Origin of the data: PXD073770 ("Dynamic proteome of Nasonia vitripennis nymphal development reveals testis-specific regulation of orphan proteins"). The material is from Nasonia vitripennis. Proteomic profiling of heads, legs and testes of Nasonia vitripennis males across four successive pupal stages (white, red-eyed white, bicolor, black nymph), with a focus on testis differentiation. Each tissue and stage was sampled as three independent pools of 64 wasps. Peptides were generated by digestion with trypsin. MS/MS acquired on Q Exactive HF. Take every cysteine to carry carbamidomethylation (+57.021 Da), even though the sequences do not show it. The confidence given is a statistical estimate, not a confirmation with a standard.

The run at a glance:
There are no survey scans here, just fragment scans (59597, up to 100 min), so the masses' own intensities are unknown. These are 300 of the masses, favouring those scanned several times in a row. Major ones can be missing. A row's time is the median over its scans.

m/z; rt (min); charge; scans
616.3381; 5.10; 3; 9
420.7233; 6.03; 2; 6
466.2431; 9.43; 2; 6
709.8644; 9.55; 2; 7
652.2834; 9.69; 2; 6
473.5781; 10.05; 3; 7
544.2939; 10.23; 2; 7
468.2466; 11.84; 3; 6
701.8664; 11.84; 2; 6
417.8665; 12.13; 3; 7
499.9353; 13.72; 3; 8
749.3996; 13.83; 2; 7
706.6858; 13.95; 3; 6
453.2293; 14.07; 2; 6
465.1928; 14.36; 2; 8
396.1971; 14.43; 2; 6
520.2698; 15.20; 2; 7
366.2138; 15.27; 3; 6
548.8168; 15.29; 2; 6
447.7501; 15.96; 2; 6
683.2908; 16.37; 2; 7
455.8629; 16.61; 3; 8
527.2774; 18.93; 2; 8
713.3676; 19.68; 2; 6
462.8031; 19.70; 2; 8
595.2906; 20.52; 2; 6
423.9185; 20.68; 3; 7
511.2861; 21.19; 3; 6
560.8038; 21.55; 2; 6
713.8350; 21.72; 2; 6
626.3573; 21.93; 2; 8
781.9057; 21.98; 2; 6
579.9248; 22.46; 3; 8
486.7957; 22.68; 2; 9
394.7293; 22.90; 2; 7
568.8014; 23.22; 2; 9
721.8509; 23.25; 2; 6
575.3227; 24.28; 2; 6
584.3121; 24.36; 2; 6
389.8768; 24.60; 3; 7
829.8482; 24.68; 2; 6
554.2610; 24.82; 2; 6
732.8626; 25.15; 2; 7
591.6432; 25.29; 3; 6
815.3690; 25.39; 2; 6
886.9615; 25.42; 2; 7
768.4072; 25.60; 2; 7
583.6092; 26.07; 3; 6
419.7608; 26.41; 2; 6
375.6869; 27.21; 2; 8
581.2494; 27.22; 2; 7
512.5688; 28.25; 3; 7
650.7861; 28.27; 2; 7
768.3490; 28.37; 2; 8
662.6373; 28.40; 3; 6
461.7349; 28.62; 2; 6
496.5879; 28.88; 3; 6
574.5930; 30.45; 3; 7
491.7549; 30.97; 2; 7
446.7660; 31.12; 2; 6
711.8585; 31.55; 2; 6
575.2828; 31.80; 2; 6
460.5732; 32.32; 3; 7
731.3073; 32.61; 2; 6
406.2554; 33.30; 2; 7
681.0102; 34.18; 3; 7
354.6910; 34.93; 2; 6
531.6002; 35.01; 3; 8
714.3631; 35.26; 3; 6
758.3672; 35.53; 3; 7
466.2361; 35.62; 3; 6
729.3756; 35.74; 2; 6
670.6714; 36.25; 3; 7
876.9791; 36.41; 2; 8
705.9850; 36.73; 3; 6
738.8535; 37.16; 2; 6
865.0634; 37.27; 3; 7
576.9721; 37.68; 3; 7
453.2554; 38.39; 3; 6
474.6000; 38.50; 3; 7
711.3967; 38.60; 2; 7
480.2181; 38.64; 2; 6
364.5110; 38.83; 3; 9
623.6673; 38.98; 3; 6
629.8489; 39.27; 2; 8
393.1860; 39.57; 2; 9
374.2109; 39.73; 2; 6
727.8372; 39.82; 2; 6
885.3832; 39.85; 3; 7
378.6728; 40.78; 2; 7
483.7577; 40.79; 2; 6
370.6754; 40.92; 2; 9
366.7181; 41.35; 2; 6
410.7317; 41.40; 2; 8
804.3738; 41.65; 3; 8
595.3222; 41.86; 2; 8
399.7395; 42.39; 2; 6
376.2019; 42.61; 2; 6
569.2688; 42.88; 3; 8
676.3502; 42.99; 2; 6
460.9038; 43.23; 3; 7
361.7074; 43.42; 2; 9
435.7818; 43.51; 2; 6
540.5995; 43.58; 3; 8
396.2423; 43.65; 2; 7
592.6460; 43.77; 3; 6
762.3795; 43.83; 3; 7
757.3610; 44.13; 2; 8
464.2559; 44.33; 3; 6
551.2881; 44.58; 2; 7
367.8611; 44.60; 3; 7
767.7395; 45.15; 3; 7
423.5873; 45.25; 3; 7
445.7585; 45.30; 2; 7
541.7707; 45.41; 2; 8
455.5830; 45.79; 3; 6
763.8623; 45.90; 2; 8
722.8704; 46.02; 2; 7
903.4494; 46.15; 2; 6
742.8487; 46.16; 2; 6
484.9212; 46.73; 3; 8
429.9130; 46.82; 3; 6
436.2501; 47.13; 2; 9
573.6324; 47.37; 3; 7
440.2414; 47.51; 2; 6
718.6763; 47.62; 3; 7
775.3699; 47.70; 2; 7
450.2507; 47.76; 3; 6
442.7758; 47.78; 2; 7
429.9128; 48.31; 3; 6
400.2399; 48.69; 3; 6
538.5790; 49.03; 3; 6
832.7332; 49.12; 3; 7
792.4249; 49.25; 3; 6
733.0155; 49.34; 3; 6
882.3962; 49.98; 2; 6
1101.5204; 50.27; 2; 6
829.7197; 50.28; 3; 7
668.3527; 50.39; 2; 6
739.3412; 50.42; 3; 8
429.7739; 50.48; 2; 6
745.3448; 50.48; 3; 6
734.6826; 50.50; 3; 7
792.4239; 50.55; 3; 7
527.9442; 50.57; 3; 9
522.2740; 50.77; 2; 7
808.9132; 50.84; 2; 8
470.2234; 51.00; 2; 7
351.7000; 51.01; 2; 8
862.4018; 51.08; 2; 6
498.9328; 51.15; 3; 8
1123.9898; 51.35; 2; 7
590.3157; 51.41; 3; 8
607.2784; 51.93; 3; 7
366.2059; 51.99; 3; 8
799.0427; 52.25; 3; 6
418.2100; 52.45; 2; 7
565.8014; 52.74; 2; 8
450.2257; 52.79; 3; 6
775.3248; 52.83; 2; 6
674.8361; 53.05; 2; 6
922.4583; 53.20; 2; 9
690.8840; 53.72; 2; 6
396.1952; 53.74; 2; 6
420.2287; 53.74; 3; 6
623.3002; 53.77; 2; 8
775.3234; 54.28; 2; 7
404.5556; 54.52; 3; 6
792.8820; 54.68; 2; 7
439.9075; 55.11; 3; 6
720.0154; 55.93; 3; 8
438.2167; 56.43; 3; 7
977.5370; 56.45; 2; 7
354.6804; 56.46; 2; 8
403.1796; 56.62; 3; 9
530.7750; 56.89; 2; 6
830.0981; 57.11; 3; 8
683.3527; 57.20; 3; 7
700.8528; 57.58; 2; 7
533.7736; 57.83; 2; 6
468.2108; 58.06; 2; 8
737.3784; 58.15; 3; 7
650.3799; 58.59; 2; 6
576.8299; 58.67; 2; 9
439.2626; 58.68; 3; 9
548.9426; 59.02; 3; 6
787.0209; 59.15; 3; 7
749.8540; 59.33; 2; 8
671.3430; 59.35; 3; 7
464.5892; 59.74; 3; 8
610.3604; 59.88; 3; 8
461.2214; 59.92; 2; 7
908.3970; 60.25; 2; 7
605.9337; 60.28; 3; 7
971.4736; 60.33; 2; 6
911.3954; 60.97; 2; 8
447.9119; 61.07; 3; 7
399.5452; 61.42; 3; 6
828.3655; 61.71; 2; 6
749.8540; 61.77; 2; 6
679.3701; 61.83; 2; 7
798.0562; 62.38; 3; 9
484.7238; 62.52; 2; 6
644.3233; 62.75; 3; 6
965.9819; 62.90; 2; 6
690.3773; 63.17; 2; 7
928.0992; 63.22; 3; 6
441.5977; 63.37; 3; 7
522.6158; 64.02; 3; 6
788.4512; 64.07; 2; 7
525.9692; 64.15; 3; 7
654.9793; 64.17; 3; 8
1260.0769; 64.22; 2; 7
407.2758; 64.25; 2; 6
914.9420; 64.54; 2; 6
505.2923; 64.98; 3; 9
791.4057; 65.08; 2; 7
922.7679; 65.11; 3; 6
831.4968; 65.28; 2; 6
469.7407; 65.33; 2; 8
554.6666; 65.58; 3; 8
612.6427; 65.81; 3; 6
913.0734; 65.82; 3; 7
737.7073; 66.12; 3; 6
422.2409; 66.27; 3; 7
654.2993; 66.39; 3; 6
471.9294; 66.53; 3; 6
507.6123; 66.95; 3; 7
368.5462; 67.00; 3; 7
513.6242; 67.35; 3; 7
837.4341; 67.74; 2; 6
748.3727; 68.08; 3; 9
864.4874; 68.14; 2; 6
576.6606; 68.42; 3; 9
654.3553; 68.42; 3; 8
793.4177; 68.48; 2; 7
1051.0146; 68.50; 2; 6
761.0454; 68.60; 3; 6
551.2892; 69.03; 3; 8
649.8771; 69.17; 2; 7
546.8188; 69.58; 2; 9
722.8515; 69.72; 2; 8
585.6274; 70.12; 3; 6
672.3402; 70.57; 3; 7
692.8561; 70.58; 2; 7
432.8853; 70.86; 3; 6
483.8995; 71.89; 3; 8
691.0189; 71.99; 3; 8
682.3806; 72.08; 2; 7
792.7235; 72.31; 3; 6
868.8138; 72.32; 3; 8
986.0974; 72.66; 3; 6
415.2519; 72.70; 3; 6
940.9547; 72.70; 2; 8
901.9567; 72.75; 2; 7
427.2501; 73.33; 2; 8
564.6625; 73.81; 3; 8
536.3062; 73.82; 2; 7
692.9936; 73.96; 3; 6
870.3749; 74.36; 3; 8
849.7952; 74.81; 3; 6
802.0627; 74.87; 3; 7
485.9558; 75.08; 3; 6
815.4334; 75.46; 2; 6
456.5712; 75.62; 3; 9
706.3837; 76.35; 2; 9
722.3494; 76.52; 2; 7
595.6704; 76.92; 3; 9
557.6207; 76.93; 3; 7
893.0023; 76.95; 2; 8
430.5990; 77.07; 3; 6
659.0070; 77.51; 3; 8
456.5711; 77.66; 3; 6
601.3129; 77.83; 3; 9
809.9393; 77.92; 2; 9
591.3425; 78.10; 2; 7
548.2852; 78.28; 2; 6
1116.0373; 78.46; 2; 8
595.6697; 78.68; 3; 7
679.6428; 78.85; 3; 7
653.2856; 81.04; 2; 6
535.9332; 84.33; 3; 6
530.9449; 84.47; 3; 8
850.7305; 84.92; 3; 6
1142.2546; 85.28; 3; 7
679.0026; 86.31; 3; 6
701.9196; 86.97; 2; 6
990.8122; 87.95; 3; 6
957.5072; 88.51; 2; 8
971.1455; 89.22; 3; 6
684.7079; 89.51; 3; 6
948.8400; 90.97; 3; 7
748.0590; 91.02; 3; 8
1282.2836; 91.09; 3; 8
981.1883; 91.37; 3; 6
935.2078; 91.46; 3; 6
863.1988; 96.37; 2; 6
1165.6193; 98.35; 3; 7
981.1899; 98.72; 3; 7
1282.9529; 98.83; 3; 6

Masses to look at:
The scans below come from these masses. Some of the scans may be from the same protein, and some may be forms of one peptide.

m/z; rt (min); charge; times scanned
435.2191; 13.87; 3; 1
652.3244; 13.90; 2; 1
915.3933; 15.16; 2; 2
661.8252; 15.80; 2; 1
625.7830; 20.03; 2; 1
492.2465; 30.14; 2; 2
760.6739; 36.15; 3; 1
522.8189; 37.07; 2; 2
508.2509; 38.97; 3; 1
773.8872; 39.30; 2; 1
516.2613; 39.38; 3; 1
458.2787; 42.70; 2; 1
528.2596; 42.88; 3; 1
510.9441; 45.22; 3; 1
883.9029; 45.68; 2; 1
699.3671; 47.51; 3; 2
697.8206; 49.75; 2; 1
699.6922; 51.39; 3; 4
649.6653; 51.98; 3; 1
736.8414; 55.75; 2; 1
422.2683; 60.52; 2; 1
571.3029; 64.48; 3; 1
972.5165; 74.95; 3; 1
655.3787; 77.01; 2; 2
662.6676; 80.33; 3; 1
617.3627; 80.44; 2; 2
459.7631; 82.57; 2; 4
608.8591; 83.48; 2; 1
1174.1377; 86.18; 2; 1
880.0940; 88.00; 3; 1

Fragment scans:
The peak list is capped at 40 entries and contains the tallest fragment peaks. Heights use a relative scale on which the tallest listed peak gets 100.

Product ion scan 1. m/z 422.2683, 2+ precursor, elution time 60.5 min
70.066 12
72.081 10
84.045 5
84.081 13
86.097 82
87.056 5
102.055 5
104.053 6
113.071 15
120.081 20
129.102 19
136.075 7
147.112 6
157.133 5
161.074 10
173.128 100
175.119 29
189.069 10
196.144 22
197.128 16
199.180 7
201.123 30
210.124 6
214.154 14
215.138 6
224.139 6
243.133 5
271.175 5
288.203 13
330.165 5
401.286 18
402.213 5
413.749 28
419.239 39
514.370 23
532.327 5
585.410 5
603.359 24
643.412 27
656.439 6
Fragment matches:
175.119: y1 +R
288.203: y2 +L
401.286: y3 +I
514.370: y4 +I
643.412: y5 +E
201.123: b2 +SL
330.165: b3 +E
271.175: y2-NH3
173.128: a2
215.138: int. LE-CO
243.133: int. LE
84.045: imm(E-H2O)
86.097: imm(L/I)
102.055: imm(E)
Best hit: SLEIILR (prob. 0.99)
Source protein: DNA replication licensing factor MCM6 (A0A7M7GD68)

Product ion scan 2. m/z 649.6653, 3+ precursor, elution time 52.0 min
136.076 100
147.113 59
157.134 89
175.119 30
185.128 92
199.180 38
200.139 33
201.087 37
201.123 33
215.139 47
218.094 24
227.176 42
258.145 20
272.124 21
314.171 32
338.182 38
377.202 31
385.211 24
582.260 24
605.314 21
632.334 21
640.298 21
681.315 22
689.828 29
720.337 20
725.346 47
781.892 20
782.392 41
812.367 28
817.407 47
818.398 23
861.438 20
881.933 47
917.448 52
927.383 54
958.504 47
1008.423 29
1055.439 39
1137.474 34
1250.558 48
Fragment matches:
147.113: y1 +K
377.202: y3 +TE
605.314: y5 +EV
720.337: y6 +D
1008.423: y8 +CQ
1137.474: y9 +E
1250.558: y10 +L
689.828: y11²⁺ +K
725.346: y12²⁺ +A
781.892: y13²⁺ +L
817.407: y14²⁺ +A
881.933: y15²⁺ +E
917.448: y16²⁺ +A
185.128: b2 +LA
314.171: b3 +E
385.211: b4 +A
258.145: y2-H2O
681.315: y11-NH3²⁺
157.134: a2
200.139: int. AK
201.087: int. AE
201.123: int. VT
272.124: int. AEA
Best hit: LAEALAKLECQDEVTEK (prob. 0.99)
Source protein: DNA replication licensing factor MCM6 (A0A7M7GD68)

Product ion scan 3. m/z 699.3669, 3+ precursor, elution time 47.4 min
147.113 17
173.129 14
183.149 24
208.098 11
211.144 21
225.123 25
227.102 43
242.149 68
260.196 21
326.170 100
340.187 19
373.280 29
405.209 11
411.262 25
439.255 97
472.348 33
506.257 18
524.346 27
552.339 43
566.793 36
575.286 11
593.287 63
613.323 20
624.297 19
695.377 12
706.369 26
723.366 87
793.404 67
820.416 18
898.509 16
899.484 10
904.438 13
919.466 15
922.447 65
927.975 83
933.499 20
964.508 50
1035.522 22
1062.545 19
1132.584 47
Fragment matches:
147.113: y1 +K
405.209: y4 +NGS
506.257: y5 +T
593.287: y6 +S
706.369: y7 +L
793.404: y8 +S
922.447: y9 +E
1035.522: y10 +L
1132.584: y11 +P
566.793: y11²⁺
927.975: y18²⁺
242.149: b2 +LQ
964.508: b9
904.438: y9-H2O
919.466: y18-NH3²⁺
225.123: b2-NH3
183.149: int. PL-CO
211.144: int. PL
340.187: int. PLE
439.255: int. VPLE
624.297: int. PGPKED
Best hit: LQPGPKEDVPLESLSTNGSK (prob. 0.99)
Source protein: Ubiquitin carboxyl-terminal hydrolase 7 (A0A7M7R2D1)

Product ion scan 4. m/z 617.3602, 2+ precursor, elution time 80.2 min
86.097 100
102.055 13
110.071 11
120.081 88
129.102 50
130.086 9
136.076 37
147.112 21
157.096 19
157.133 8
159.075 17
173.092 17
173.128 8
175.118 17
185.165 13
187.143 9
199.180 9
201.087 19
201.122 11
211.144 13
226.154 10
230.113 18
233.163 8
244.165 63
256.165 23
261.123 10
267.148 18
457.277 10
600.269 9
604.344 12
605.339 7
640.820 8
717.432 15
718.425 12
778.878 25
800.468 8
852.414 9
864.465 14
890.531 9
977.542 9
Fragment matches:
147.112: y1 +K
244.165: y2 +P
457.277: y5 +GGV
604.344: y6 +F
717.432: y7 +L
864.465: y8 +M(ox)
977.542: y9 +L
157.096: b2 +GV
256.165: b3 +V
130.086: y1-NH3
226.154: y2-H2O
800.468: y8-CH4SO
129.102: a2
86.097: imm(L/I)
120.081: imm(F)
Best hit: GVVLM(ox)LFGGVPK isolated at M+1 (prob. 0.99)
Source protein: DNA replication licensing factor MCM6 (A0A7M7GD68)

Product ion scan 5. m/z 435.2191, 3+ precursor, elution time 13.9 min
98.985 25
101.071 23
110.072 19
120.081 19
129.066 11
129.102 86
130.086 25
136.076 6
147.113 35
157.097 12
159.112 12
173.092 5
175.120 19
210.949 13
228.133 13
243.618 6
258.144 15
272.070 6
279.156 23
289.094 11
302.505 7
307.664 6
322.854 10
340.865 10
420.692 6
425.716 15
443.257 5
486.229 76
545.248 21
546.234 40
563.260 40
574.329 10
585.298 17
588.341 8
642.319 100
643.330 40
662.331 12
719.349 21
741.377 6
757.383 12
Fragment matches:
147.113: y1 +K
563.260: y4 +QCQ
662.331: y5 +V
719.349: y6 +G
486.229: b4
243.618: b4²⁺
585.298: b5 +V
642.319: b6 +G
129.102: y1-H2O
130.086: y1-NH3
258.144: y2-NH3
545.248: y4-H2O
546.234: y4-NH3
120.081: b2-NH3²⁺
157.097: int. VG
228.133: int. VQ
289.094: int. QC
101.071: imm(Q)
Best hit: VRDDVGVQCQK (prob. 0.99)
Source protein: DNA replication licensing factor MCM6 (A0A7M7GD68)

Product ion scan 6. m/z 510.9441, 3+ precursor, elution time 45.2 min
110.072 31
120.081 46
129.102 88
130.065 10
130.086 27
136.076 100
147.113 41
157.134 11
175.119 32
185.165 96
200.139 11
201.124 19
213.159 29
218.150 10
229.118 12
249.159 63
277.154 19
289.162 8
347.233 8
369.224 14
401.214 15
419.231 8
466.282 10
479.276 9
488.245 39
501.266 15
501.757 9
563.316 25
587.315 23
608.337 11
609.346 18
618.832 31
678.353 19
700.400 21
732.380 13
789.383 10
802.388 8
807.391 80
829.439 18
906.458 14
Fragment matches:
175.119: y1 +R
401.214: y3 +PE
488.245: y4 +S
587.315: y5 +V
700.400: y6 +L
829.439: y7 +E
479.276: y8²⁺ +K
563.316: y10²⁺ +PA
277.154: b2 +YL
618.832: y11-H2O²⁺
249.159: a2
136.076: imm(Y)
Best hit: YLEPAKELVSPER (prob. 0.99)
Source protein: DNA replication licensing factor MCM6 (A0A7M7GD68)

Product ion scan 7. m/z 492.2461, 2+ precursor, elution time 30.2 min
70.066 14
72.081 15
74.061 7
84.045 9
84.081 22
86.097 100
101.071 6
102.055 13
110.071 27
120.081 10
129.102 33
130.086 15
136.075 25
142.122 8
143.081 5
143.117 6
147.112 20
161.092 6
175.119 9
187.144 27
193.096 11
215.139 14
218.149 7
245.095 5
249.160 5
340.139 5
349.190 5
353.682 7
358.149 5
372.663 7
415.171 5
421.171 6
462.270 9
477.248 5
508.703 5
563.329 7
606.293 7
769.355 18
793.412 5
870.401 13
Fragment matches:
147.112: y1 +K
218.149: y2 +A
349.190: y3 +M
477.248: y4 +Q
606.293: y5 +E
769.355: y6 +Y
870.401: y7 +T
215.139: b2 +IT
129.102: y1-H2O
130.086: y1-NH3
187.144: a2
421.171: int. YEQ
74.061: imm(T)
84.045: imm(E-H2O)
84.081: imm(K-NH3)
86.097: imm(L/I)
101.071: imm(Q)
102.055: imm(E)
136.075: imm(Y)
Best hit: ITYEQMAK (prob. 0.99)
Source protein: Ubiquitin carboxyl-terminal hydrolase 7 (A0A7M7R2D1)

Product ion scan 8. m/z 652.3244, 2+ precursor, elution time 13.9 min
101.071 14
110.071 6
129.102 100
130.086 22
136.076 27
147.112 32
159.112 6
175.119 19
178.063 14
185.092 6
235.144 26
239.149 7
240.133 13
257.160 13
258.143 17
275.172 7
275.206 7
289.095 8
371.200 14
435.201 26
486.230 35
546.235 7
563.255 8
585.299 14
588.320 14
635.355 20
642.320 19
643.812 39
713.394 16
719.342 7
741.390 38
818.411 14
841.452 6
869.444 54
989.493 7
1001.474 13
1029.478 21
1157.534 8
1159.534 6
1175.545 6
Same neutral mass as scan 5, in a different charge state and at about the same time. Recurring here: that scan's b4, b5, b6, y1, y4 and y6.
Fragment matches:
147.112: y1 +K
275.172: y2 +Q
435.201: y3 +C
563.255: y4 +Q
719.342: y6 +GV
818.411: y7 +V
371.200: b3 +VRD
486.230: b4 +D
585.299: b5 +V
642.320: b6 +G
741.390: b7 +V
869.444: b8 +Q
1029.478: b9 +C
1157.534: b10 +Q
129.102: y1-H2O
130.086: y1-NH3
257.160: y2-H2O
258.143: y2-NH3
546.235: y4-NH3
239.149: b2-NH3
713.394: a7
841.452: a8
643.812: p-NH3²⁺
289.095: int. QC
101.071: imm(Q)
Best hit: VRDDVGVQCQK (prob. 0.99)
Source protein: DNA replication licensing factor MCM6 (A0A7M7GD68)

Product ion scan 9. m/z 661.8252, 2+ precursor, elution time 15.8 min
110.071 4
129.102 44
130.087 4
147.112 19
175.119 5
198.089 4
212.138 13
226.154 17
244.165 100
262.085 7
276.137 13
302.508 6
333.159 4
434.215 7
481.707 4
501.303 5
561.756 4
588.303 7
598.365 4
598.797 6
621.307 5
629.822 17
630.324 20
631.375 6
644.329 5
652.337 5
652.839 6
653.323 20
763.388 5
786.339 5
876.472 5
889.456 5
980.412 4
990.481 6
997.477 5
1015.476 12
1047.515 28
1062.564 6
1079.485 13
Fragment matches:
147.112: y1 +K
244.165: y2 +P
501.303: y5 +GTV
990.481: y9
1047.515: y10 +G
588.303: y11²⁺ +K
276.137: b2 +M(ox)K
333.159: b3 +G
980.412: b9
1079.485: b10 +V
129.102: y1-H2O
130.087: y1-NH3
226.154: y2-H2O
212.138: b2-CH4SO
481.707: b9-H2O²⁺
629.822: p-CH4SO²⁺
262.085: int. TC
630.324: p-CH4SO²⁺ M+1
Best hit: M(ox)KGTCVEGTVPK (prob. 0.99)
Source protein: Ubiquitin carboxyl-terminal hydrolase 7 (A0A7M7R2D1)

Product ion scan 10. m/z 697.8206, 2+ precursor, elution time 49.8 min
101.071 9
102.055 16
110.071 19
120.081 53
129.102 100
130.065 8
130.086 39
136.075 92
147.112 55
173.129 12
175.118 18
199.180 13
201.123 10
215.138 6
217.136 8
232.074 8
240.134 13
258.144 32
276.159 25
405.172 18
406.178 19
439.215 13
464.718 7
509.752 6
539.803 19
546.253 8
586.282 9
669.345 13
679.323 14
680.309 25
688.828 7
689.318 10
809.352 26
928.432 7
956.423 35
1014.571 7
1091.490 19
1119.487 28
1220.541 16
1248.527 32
Fragment matches:
147.112: y1 +K
276.159: y2 +E
439.215: y3 +Y
586.282: y4 +F
509.752: y7²⁺ +RFE
680.309: b5
809.352: b6 +E
956.423: b7 +F
1119.487: b8 +Y
1248.527: b9 +E
129.102: y1-H2O
130.086: y1-NH3
258.144: y2-H2O
928.432: a7
1091.490: a8
689.318: p-NH3²⁺
102.055: imm(E)
120.081: imm(F)
136.075: imm(Y)
Best hit: FNDRFEFYEK (prob. 0.99)
Source protein: Ubiquitin carboxyl-terminal hydrolase 7 (A0A7M7R2D1)

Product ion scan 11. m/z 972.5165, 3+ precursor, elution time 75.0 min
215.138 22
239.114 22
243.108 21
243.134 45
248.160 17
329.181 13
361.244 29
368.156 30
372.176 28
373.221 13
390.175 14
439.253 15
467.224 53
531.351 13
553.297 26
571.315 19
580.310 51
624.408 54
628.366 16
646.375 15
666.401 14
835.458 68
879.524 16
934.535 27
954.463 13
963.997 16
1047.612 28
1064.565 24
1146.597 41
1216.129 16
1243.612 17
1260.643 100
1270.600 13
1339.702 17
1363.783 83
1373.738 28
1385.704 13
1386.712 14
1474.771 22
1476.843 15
Fragment matches:
835.458: y7
934.535: y8 +V
1047.612: y9 +L
243.134: b2 +IE
372.176: b3 +E
215.138: a2
Best hit: IEEIPKDELNLSEDEILVPVAHFHK isolated at M+1 (prob. 0.65); or IEEIPKDELN(deam)LSEDEILVPVAHFHK (prob. 0.25)
The extra dalton could be deamidation or an isotope peak.
Source protein: Ubiquitin carboxyl-terminal hydrolase 7 (A0A7M7R2D1)

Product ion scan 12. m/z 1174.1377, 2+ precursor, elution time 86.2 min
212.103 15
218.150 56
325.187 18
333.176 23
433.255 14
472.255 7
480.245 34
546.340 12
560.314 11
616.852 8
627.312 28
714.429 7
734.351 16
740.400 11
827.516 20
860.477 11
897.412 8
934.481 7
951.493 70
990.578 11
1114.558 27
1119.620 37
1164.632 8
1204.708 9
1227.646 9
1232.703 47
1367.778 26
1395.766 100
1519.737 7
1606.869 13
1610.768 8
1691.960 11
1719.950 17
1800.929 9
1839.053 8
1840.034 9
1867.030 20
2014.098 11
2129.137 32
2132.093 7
Fragment matches: none
Best hit: unassigned
Some peaks fit a peptide that may have been co-isolated: YIRLPAIYEIYPNLFFDAK (2+), giving y2 218.150, y3 333.176, b3 433.255, y4 480.245, b4 546.340, y5 627.312, b6 714.429, y6 740.400, b7 827.516, y8 951.493, b8 990.578, y9 1114.558, b9 1119.620, y10 1227.646, b10 1232.703, b11 1395.766, y12 1519.737, b13 1606.869, b14 1719.950, y15 1800.929

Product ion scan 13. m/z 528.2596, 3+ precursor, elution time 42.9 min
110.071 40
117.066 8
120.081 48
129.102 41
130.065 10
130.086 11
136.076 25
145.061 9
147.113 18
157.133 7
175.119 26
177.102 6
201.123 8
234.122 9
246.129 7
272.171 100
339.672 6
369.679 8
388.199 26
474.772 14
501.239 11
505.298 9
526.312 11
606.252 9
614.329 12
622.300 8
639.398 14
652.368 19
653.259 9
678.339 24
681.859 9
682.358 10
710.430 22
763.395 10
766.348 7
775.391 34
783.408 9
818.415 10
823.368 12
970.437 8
Fragment matches:
175.119: y1 +R
678.339: y5
339.672: y5²⁺
775.391: y6 +P
388.199: y6²⁺
606.252: b5
120.081: imm(F)
Best hit: M(ox)KDSQLSPPCFVR isolated at M+2 (prob. 0.75)
Source protein: Ubiquitin carboxyl-terminal hydrolase 7 (A0A7M7R2D1), if the peptide is right

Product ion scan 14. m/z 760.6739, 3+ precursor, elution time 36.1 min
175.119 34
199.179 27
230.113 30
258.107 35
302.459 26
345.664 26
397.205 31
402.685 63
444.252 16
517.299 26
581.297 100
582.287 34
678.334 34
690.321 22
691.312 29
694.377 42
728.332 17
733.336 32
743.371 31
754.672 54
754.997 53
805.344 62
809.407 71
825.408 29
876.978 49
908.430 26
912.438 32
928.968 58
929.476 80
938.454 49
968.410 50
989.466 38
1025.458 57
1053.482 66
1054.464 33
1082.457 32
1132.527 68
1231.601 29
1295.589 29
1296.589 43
Fragment matches:
581.297: y5
694.377: y6 +I
809.407: y7 +D
938.454: y8 +E
1053.482: y9 +D
1295.589: y12 +GGQ
258.107: b2 +QE
517.299: y5-CH4SO
690.321: b6-H2O
691.312: b6-NH3
345.664: b6-H2O²⁺
805.344: b7-NH3
402.685: b7-H2O²⁺
968.410: b8-NH3
1082.457: b10-NH3
230.113: a2
754.672: p-H2O³⁺
754.997: p-NH3³⁺
1296.589: y12 M+1
Best hit: QEAIEHNYGGQDEDISM(ox)TVK (prob. 0.90)
Source protein: Ubiquitin carboxyl-terminal hydrolase 7 (A0A7M7R2D1)

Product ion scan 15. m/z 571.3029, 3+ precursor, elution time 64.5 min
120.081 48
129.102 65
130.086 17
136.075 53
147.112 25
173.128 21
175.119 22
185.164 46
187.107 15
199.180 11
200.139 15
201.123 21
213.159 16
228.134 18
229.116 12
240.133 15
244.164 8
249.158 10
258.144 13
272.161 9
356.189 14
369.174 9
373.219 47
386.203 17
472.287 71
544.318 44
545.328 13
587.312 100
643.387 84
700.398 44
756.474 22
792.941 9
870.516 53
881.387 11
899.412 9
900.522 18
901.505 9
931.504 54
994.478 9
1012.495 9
Fragment matches:
175.119: y1 +R
373.219: y3 +PT
472.287: y4 +V
587.312: y5 +D
700.398: y6 +I
258.144: b2 +EK
899.412: b7
1012.495: b8 +L
356.189: y3-NH3
228.134: y4-NH3²⁺
240.133: b2-H2O
369.174: b3-H2O
994.478: b8-H2O
173.128: int. SL-CO
187.107: int. VS
201.123: int. SL
229.116: int. ID
136.075: imm(Y)
Best hit: EKEYYVSLIDVPTR (prob. 0.99)
Source protein: DNA replication licensing factor MCM6 (A0A7M7GD68)
Probably co-isolated: TGINIVANALR (2+), giving b3 272.161, b4 386.203, y5 544.318, y6 643.387, y7 756.474, y8 870.516

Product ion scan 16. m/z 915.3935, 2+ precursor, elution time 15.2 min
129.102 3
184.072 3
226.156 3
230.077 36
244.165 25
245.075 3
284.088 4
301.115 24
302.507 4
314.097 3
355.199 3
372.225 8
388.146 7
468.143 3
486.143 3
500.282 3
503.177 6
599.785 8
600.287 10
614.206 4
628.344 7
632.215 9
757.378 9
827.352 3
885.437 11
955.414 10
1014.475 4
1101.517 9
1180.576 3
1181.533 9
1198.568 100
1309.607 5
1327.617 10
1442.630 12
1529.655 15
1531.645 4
Fragment matches:
244.165: y2 +PK
372.225: y3 +Q
500.282: y4 +Q
628.344: y5 +Q
757.378: y6 +E
885.437: y7 +Q
1014.475: y8 +E
1101.517: y9 +S
1198.568: y10 +P
599.785: y10²⁺
1327.617: y11 +E
1442.630: y12 +D
1529.655: y13 +S
230.077: b2 +ND
301.115: b3 +A
388.146: b4 +S
503.177: b5 +D
632.215: b6 +E
129.102: y1-H2O
226.156: y2-H2O
355.199: y3-NH3
1180.576: y10-H2O
1181.533: y10-NH3
1309.607: y11-H2O
284.088: b3-NH3
486.143: b5-NH3
614.206: b6-H2O
245.075: int. DE
600.287: y10²⁺ M+1
Best hit: NDASDEPSEQEQQQPK (prob. 0.99)
Source protein: DNA replication licensing factor MCM6 (A0A7M7GD68)

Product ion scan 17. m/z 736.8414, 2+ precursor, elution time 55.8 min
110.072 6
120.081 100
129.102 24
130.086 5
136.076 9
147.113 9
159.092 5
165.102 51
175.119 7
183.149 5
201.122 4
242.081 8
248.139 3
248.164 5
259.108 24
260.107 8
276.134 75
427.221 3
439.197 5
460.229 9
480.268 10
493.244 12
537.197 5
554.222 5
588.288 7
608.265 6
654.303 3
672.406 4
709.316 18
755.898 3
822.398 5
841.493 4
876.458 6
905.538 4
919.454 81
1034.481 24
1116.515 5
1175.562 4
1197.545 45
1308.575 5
Fragment matches:
147.113: y1 +K
493.244: y4 +CSV
608.265: y5 +D
709.316: y6 +T
822.398: y7 +I
919.454: y8 +P
460.229: y8²⁺
1034.481: y9 +D
1197.545: y10 +Y
276.134: b2 +FQ
439.197: b3 +Y
554.222: b4 +D
129.102: y1-H2O
130.086: y1-NH3
654.303: y11-H2O²⁺
259.108: b2-NH3
537.197: b4-NH3
248.139: a2
427.221: int. DPIT
120.081: imm(F)
136.076: imm(Y)
Best hit: FQYDPITDCSVK (prob. 0.99)
Source protein: Ubiquitin carboxyl-terminal hydrolase 7 (A0A7M7R2D1)

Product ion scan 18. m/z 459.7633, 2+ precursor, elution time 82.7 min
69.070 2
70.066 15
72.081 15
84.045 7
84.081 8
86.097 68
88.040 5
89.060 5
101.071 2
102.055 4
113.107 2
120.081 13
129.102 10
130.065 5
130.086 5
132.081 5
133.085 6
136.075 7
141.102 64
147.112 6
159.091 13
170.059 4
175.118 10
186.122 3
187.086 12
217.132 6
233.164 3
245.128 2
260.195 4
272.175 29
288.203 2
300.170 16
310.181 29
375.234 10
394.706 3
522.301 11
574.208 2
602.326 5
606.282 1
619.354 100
Fragment matches:
175.118: y1 +R
288.203: y2 +L
375.234: y3 +S
522.301: y4 +F
619.354: y5 +P
310.181: y5²⁺
300.170: b2 +IW
602.326: y5-NH3
394.706: y6-NH3²⁺
272.175: a2
217.132: int. PF-CO
245.128: int. PF
70.066: imm(P)
86.097: imm(L/I)
120.081: imm(F)
159.091: imm(W)
Best hit: IWPFSLR (prob. 0.99)
Source protein: Ubiquitin carboxyl-terminal hydrolase 7 (A0A7M7R2D1)

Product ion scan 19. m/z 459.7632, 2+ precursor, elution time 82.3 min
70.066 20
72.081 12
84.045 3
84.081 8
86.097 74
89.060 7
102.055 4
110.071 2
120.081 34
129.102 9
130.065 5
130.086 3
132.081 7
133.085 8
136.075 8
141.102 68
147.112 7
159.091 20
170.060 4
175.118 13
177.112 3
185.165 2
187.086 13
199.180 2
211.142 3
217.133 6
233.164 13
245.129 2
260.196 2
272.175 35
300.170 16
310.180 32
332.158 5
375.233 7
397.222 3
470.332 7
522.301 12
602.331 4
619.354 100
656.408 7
Same precursor as scan 18 and at about the same time. Shared peaks include that scan's b2, y1, y3, y4, y5 and y5²⁺.
Fragment matches:
175.118: y1 +R
375.233: y3 +SL
522.301: y4 +F
619.354: y5 +P
310.180: y5²⁺
300.170: b2 +IW
397.222: b3 +P
602.331: y5-NH3
272.175: a2
217.133: int. PF-CO
245.129: int. PF
332.158: int. PFS
70.066: imm(P)
86.097: imm(L/I)
120.081: imm(F)
159.091: imm(W)
Best hit: IWPFSLR (prob. 0.90)
Source protein: Ubiquitin carboxyl-terminal hydrolase 7 (A0A7M7R2D1)

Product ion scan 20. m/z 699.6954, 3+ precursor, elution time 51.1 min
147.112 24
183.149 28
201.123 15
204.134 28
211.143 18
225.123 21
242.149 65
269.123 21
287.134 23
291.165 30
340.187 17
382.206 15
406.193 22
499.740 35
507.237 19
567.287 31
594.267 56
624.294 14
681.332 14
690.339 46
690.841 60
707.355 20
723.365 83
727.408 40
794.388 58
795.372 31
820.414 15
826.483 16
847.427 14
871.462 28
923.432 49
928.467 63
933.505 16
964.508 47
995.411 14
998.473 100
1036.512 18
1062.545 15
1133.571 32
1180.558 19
Relative to scan 3, the neutral mass is about 0.99 Da heavier. Shared peaks include scan 3's b2, b9 and y1. Moved by the same mass: scan 3's y4 to 406.193, y5 to 507.237, y6 to 594.267, y7 to 707.355, y8 to 794.388.
Fragment matches:
147.112: y1 +K
291.165: y3 +GS
406.193: y4 +N(deam)
507.237: y5 +T
594.267: y6 +S
707.355: y7 +L
794.388: y8 +S
923.432: y9 +E
1036.512: y10 +L
1133.571: y11 +P
567.287: y11²⁺
928.467: y18²⁺
242.149: b2 +LQ
964.508: b9
225.123: b2-NH3
847.427: b8-H2O
183.149: int. PL-CO
201.123: int. SL
211.143: int. PL
340.187: int. PLE
624.294: int. PGPKED
Best hit: LQPGPKEDVPLESLSTN(deam)GSK (prob. 0.98)
Source protein: Ubiquitin carboxyl-terminal hydrolase 7 (A0A7M7R2D1)

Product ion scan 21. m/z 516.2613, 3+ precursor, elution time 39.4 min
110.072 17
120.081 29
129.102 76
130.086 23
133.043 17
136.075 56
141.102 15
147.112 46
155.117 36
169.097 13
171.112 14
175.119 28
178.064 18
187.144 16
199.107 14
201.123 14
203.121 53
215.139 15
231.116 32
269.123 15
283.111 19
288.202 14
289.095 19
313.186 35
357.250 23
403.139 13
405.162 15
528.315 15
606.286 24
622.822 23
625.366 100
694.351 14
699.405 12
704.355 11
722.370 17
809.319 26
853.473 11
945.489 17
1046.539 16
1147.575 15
Fragment matches:
147.112: y1 +K
357.250: y3 +PL
528.315: y5 +GN
625.366: y6 +P
313.186: y6²⁺
853.473: y8 +DL
289.095: b2 +CQ
403.139: b3 +N
809.319: b6 +YKD
405.162: b6²⁺
129.102: y1-H2O
130.086: y1-NH3
133.043: a1
269.123: int. PGN
136.075: imm(Y)
Best hit: CQNYKDLPGNPLK (prob. 0.99)
Source protein: Ubiquitin carboxyl-terminal hydrolase 7 (A0A7M7R2D1)

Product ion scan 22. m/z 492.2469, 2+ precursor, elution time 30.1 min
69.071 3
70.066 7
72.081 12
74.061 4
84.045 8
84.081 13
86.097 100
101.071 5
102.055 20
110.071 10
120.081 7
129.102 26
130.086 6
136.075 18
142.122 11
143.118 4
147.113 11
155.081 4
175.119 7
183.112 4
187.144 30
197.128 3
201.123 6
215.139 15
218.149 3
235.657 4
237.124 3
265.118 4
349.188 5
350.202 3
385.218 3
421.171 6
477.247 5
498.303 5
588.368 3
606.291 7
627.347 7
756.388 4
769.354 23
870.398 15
Same precursor as scan 7 and at about the same time. Recurring here: that scan's b2, y1, y2, y3, y4, y5, y6 and y7.
Fragment matches:
147.113: y1 +K
218.149: y2 +A
349.188: y3 +M
477.247: y4 +Q
606.291: y5 +E
769.354: y6 +Y
870.398: y7 +T
215.139: b2 +IT
129.102: y1-H2O
130.086: y1-NH3
201.123: y2-NH3
197.128: b2-H2O
187.144: a2
350.202: a3
237.124: int. TY-CO
265.118: int. TY
421.171: int. YEQ
74.061: imm(T)
84.045: imm(E-H2O)
84.081: imm(K-NH3)
86.097: imm(L/I)
101.071: imm(Q)
102.055: imm(E)
136.075: imm(Y)
Best hit: ITYEQMAK (prob. 0.99)
Source protein: Ubiquitin carboxyl-terminal hydrolase 7 (A0A7M7R2D1)
Probably co-isolated: VREIEEEAEKLK (3+), giving b3 385.218, b4 498.303, y5 588.368, b5 627.347, b6 756.388

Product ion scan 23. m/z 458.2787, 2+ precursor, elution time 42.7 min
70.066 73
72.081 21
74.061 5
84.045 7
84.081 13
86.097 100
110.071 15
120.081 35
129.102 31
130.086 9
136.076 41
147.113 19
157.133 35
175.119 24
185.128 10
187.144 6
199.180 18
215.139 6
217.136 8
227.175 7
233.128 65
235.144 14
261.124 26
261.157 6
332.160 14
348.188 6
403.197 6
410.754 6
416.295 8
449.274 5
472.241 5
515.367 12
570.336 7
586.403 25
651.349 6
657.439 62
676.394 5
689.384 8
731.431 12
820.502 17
Fragment matches:
147.113: y1 +K
261.157: y2 +N
348.188: y3 +S
689.384: y6 +EIV
227.175: b2 +IL
129.102: y1-H2O
130.086: y1-NH3
199.180: a2
449.274: p-H2O²⁺
72.081: imm(V)
84.045: imm(E-H2O)
84.081: imm(K-NH3)
86.097: imm(L/I)
Best hit: ILEIVSNK (prob. 0.98)
Source protein: Ubiquitin carboxyl-terminal hydrolase 7 (A0A7M7R2D1)

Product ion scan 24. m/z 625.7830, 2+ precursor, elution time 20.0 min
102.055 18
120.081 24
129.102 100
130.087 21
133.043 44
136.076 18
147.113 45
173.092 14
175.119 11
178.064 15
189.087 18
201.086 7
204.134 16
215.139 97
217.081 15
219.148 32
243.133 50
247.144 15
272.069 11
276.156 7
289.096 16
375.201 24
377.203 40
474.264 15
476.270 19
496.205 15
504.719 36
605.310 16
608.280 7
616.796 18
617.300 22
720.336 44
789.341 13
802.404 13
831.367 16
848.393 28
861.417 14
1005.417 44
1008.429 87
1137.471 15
Relative to scan 2, the neutral mass is about 696.42 Da lighter. Recurring here: scan 2's y1, y3, y5, y6, y8 and y9.
Fragment matches:
147.113: y1 +K
276.156: y2 +E
377.203: y3 +T
476.270: y4 +V
605.310: y5 +E
720.336: y6 +D
848.393: y7 +Q
1008.429: y8 +C
504.719: y8²⁺
1137.471: y9 +E
243.133: b2 +LE
129.102: y1-H2O
130.087: y1-NH3
831.367: y7-NH3
496.205: y8-NH3²⁺
215.139: a2
289.096: int. CQ
102.055: imm(E)
133.043: imm(C(cam))
Best hit: LECQDEVTEK (prob. 0.99)
Source protein: DNA replication licensing factor MCM6 (A0A7M7GD68)

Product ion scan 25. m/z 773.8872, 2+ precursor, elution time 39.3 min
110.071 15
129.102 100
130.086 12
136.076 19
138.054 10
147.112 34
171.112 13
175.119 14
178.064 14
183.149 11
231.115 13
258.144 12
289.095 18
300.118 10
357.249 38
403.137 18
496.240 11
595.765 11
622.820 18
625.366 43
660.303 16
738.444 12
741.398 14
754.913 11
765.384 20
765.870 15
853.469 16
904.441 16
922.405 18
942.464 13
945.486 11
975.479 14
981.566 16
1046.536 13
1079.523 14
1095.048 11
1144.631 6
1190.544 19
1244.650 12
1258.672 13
The same neutral mass as scan 21, in a different charge state and at about the same time. Shared peaks include scan 21's b2, b3, y1, y3, y6 and y8.
Fragment matches:
147.112: y1 +K
357.249: y3 +PL
625.366: y6 +PGN
738.444: y7 +L
853.469: y8 +D
981.566: y9 +K
1144.631: y10 +Y
1258.672: y11 +N
289.095: b2 +CQ
403.137: b3 +N
922.405: b7
595.765: b10²⁺ +PGN
129.102: y1-H2O
130.086: y1-NH3
136.076: imm(Y)
Best hit: CQNYKDLPGNPLK (prob. 0.99)
Source protein: Ubiquitin carboxyl-terminal hydrolase 7 (A0A7M7R2D1)

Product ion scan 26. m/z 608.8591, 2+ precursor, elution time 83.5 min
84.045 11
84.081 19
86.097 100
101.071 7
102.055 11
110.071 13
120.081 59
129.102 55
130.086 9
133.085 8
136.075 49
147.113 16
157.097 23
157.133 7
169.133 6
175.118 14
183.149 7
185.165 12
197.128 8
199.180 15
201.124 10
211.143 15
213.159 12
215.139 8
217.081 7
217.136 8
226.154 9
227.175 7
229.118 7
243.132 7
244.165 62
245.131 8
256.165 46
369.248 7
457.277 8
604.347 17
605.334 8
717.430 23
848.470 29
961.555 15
Fragment matches:
147.113: y1 +K
244.165: y2 +P
457.277: y5 +GGV
604.347: y6 +F
717.430: y7 +L
848.470: y8 +M
961.555: y9 +L
157.097: b2 +GV
256.165: b3 +V
369.248: b4 +L
130.086: y1-NH3
226.154: y2-H2O
129.102: a2
169.133: int. VP-CO
185.165: int. VL-CO
197.128: int. VP
213.159: int. VL
217.136: int. LM-CO
245.131: int. LM
84.081: imm(K-NH3)
86.097: imm(L/I)
120.081: imm(F)
Best hit: GVVLMLFGGVPK (prob. 0.99)
Source protein: DNA replication licensing factor MCM6 (A0A7M7GD68)

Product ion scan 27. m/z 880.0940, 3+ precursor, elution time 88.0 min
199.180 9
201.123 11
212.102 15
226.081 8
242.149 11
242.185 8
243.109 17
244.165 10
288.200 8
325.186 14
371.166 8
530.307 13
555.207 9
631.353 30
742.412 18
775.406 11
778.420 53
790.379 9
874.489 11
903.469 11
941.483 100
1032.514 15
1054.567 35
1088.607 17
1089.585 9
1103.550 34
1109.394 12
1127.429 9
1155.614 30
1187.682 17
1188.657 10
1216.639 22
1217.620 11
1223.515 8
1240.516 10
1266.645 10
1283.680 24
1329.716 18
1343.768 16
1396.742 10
Fragment matches:
288.200: y2 +LR
530.307: y4 +NQ
631.353: y5 +T
778.420: y6 +F
941.483: y7 +Y
1054.567: y8 +L
1155.614: y9 +T
1283.680: y10 +Q
1396.742: y11 +L
243.109: b2 +NQ
371.166: b4 +GA
1127.429: b10
1240.516: b11 +L
1266.645: y10-NH3
226.081: b2-NH3
1109.394: b10-H2O
201.123: int. SL
242.149: int. LQ
Best hit: NQGATCYMNSLLQTLYFTNQLR isolated at M+2 (prob. 0.99)
Source protein: Ubiquitin carboxyl-terminal hydrolase 7 (A0A7M7R2D1)

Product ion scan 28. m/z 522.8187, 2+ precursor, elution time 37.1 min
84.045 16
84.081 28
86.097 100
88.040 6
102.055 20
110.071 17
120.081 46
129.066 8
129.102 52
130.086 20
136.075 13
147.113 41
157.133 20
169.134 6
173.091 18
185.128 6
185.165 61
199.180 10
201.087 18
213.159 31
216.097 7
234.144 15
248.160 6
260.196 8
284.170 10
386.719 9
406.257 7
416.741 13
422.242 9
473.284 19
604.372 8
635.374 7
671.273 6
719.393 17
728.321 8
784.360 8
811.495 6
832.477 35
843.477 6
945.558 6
Fragment matches:
147.113: y1 +K
234.144: y2 +S
604.372: y5 +KLE
719.393: y6 +D
832.477: y7 +L
416.741: y7²⁺
945.558: y8 +L
473.284: y8²⁺
213.159: b2 +VL
811.495: b7
129.102: y1-H2O
130.086: y1-NH3
185.165: a2
84.045: imm(E-H2O)
84.081: imm(K-NH3)
86.097: imm(L/I)
88.040: imm(D)
102.055: imm(E)
Best hit: VLLDKLESK (prob. 0.99)
Source protein: Ubiquitin carboxyl-terminal hydrolase 7 (A0A7M7R2D1)

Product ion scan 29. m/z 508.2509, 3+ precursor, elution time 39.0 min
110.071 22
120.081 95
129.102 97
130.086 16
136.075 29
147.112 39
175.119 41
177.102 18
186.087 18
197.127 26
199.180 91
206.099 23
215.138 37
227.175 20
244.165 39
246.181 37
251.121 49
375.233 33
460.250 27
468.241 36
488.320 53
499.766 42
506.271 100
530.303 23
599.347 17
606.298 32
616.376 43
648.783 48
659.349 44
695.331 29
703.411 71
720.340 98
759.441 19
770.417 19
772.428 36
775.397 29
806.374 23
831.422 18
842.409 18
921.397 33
Fragment matches:
175.119: y1 +R
506.271: y4 +PFS
806.374: y7 +GQD
921.397: y8 +D
648.783: y11²⁺ +SCK
227.175: b2 +LL
199.180: a2
120.081: imm(F)
Best hit: LLSCKDGQDPFSR (prob. 0.90)
Source protein: Ubiquitin carboxyl-terminal hydrolase 7 (A0A7M7R2D1)
Probably co-isolated: RQYSANVSQLSLR (3+), giving y3 375.233, y4 488.320, b5 606.298, y5 616.376, y6 703.411, b6 720.340

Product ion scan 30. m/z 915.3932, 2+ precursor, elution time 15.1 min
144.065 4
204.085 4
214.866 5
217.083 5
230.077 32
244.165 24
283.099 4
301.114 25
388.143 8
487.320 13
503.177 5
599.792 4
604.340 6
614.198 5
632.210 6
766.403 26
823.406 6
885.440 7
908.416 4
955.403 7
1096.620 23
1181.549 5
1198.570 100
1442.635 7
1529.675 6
The same precursor as scan 16 and at about the same time. The peaks in common include scan 16's b5, b6, y2, y7, y10, y10²⁺, y12 and y13.
Fragment matches:
244.165: y2 +PK
885.440: y7
1198.570: y10 +PSE
599.792: y10²⁺
1442.635: y12 +DE
1529.675: y13 +S
230.077: b2 +ND
301.114: b3 +A
388.143: b4 +S
503.177: b5 +D
632.210: b6 +E
1181.549: y10-NH3
283.099: b3-H2O
614.198: b6-H2O
217.083: int. SE
Best hit: NDASDEPSEQEQQQPK (prob. 0.90)
Source protein: DNA replication licensing factor MCM6 (A0A7M7GD68)

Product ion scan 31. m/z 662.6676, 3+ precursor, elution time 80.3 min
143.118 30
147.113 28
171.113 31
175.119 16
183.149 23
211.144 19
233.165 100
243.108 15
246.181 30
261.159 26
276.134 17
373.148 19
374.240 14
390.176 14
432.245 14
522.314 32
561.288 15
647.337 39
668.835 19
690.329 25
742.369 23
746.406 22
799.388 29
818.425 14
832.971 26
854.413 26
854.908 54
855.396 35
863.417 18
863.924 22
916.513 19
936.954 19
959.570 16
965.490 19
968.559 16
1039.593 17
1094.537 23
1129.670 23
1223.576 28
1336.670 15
Fragment matches:
147.113: y1 +K
246.181: y2 +V
432.245: y4 +GE
561.288: y5 +E
690.329: y6 +E
818.425: y7 +K
965.490: y8 +F
1094.537: y9 +E
1223.576: y10 +E
1336.670: y11 +L
668.835: y11²⁺
742.369: y12²⁺ +F
799.388: y13²⁺ +N
863.417: y14²⁺ +Q
936.954: y15²⁺ +F
261.159: b2 +LF
854.413: y14-H2O²⁺
854.908: y14-NH3²⁺
233.165: a2
243.108: int. QN
276.134: int. FQ
390.176: int. FQN
863.924: y14²⁺ M+1
Best hit: LFQNFLEEFKEEGEVK (prob. 0.99)
Source protein: DNA replication licensing factor MCM6 (A0A7M7GD68)

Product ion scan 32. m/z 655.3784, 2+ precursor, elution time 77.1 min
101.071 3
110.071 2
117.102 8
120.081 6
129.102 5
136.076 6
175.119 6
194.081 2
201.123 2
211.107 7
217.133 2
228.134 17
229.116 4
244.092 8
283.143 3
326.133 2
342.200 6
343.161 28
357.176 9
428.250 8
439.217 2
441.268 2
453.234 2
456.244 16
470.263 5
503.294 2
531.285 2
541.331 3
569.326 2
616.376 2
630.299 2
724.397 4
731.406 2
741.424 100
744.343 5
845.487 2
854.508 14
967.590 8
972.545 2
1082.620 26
Fragment matches:
175.119: y1 +R
531.285: y4 +LNE
741.424: y6 +PI
854.508: y7 +I
967.590: y8 +L
1082.620: y9 +D
228.134: b2 +VQ
343.161: b3 +D
456.244: b4 +L
569.326: b5 +I
724.397: y6-NH3
211.107: b2-NH3
326.133: b3-NH3
439.217: b4-NH3
428.250: a4
541.331: a5
201.123: int. DL-CO
229.116: int. DL
244.092: int. QD
342.200: int. DLI
357.176: int. QDL
470.263: int. QDLI
101.071: imm(Q)
Best hit: VQDLIPILNER (prob. 0.99)
Source protein: Ubiquitin carboxyl-terminal hydrolase 7 (A0A7M7R2D1)

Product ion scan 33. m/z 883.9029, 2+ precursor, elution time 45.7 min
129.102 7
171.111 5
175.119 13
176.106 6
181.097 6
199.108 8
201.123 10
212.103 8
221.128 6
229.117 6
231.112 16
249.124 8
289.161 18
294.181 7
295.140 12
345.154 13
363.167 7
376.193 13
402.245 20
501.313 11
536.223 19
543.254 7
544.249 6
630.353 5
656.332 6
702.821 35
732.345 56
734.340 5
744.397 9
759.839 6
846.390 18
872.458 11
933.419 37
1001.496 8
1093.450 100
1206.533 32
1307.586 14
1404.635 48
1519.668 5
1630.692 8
Fragment matches:
175.119: y1 +R
289.161: y2 +N
376.193: y3 +S
536.223: y4 +C
732.345: y6 +PV
846.390: y7 +N
933.419: y8 +S
1093.450: y9 +C
1206.533: y10 +I
1307.586: y11 +T
1404.635: y12 +P
702.821: y12²⁺
759.839: y13²⁺ +N
249.124: b2 +FT
363.167: b3 +N
231.112: b2-H2O
345.154: b3-H2O
543.254: b5-H2O
221.128: a2
171.111: int. PT-CO
181.097: int. PT-H2O
199.108: int. PT
212.103: int. NP
Best hit: FTNPTICSNPVCSNR (prob. 0.99)
Source protein: DNA replication licensing factor MCM6 (A0A7M7GD68)
Probably co-isolated: DLEDM(ox)M(ox)EQNEVLNR (2+), giving b2 229.117, y3 402.245, y4 501.313, y5 630.353, y6 744.397, y7 872.458, y8 1001.496

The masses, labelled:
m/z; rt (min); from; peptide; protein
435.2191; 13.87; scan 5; VRDDVGVQCQK; DNA replication licensing factor MCM6 (A0A7M7GD68)
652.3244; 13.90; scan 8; VRDDVGVQCQK; DNA replication licensing factor MCM6 (A0A7M7GD68)
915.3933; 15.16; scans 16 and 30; NDASDEPSEQEQQQPK; DNA replication licensing factor MCM6 (A0A7M7GD68)
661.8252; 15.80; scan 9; M(ox)KGTCVEGTVPK; Ubiquitin carboxyl-terminal hydrolase 7 (A0A7M7R2D1)
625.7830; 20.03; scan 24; LECQDEVTEK; DNA replication licensing factor MCM6 (A0A7M7GD68)
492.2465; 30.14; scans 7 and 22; ITYEQMAK; Ubiquitin carboxyl-terminal hydrolase 7 (A0A7M7R2D1)
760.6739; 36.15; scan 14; QEAIEHNYGGQDEDISM(ox)TVK; Ubiquitin carboxyl-terminal hydrolase 7 (A0A7M7R2D1)
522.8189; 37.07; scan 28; VLLDKLESK; Ubiquitin carboxyl-terminal hydrolase 7 (A0A7M7R2D1)
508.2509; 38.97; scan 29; LLSCKDGQDPFSR; Ubiquitin carboxyl-terminal hydrolase 7 (A0A7M7R2D1)
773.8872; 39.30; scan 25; CQNYKDLPGNPLK; Ubiquitin carboxyl-terminal hydrolase 7 (A0A7M7R2D1)
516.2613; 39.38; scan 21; CQNYKDLPGNPLK; Ubiquitin carboxyl-terminal hydrolase 7 (A0A7M7R2D1)
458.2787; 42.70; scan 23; ILEIVSNK; Ubiquitin carboxyl-terminal hydrolase 7 (A0A7M7R2D1)
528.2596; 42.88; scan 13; M(ox)KDSQLSPPCFVR isolated at M+2 (uncertain); Ubiquitin carboxyl-terminal hydrolase 7 (A0A7M7R2D1), if the peptide is right
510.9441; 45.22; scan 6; YLEPAKELVSPER; DNA replication licensing factor MCM6 (A0A7M7GD68)
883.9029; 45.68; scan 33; FTNPTICSNPVCSNR; DNA replication licensing factor MCM6 (A0A7M7GD68)
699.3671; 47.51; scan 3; LQPGPKEDVPLESLSTNGSK; Ubiquitin carboxyl-terminal hydrolase 7 (A0A7M7R2D1)
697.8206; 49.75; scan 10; FNDRFEFYEK; Ubiquitin carboxyl-terminal hydrolase 7 (A0A7M7R2D1)
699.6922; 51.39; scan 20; LQPGPKEDVPLESLSTN(deam)GSK; Ubiquitin carboxyl-terminal hydrolase 7 (A0A7M7R2D1)
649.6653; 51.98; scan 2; LAEALAKLECQDEVTEK; DNA replication licensing factor MCM6 (A0A7M7GD68)
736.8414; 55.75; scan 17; FQYDPITDCSVK; Ubiquitin carboxyl-terminal hydrolase 7 (A0A7M7R2D1)
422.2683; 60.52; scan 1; SLEIILR; DNA replication licensing factor MCM6 (A0A7M7GD68)
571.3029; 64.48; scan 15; EKEYYVSLIDVPTR; DNA replication licensing factor MCM6 (A0A7M7GD68)
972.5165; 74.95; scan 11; IEEIPKDELNLSEDEILVPVAHFHK isolated at M+1 (uncertain); Ubiquitin carboxyl-terminal hydrolase 7 (A0A7M7R2D1)
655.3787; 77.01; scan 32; VQDLIPILNER; Ubiquitin carboxyl-terminal hydrolase 7 (A0A7M7R2D1)
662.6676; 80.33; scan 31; LFQNFLEEFKEEGEVK; DNA replication licensing factor MCM6 (A0A7M7GD68)
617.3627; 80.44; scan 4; GVVLM(ox)LFGGVPK isolated at M+1; DNA replication licensing factor MCM6 (A0A7M7GD68)
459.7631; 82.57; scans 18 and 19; IWPFSLR; Ubiquitin carboxyl-terminal hydrolase 7 (A0A7M7R2D1)
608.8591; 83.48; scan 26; GVVLMLFGGVPK; DNA replication licensing factor MCM6 (A0A7M7GD68)
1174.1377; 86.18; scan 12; unassigned; -
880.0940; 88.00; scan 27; NQGATCYMNSLLQTLYFTNQLR isolated at M+2; Ubiquitin carboxyl-terminal hydrolase 7 (A0A7M7R2D1)

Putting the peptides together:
- Scans 1, 2, 4, 5, 6, 8, 15, 16, 24, 26, 30, 31 and 33: 10 peptides of DNA replication licensing factor MCM6 (A0A7M7GD68). These scans cover residues 13-52, 101-114, 168-182, 217-223, 359-370, 619-635 and 694-709 of its 820 residues.
- Scans 3, 7, 9, 10, 11, 14, 17, 18, 19, 20, 21, 22, 23, 25, 27, 28, 29 and 32: 14 peptides of Ubiquitin carboxyl-terminal hydrolase 7 (A0A7M7R2D1). These scans cover residues 139-151, 217-238, 301-321, 408-429, 490-509, 623-629, 712-722, 816-823, 841-853, 940-967 and 971-995 of its 1109 residues. Scan 13 may belong here too.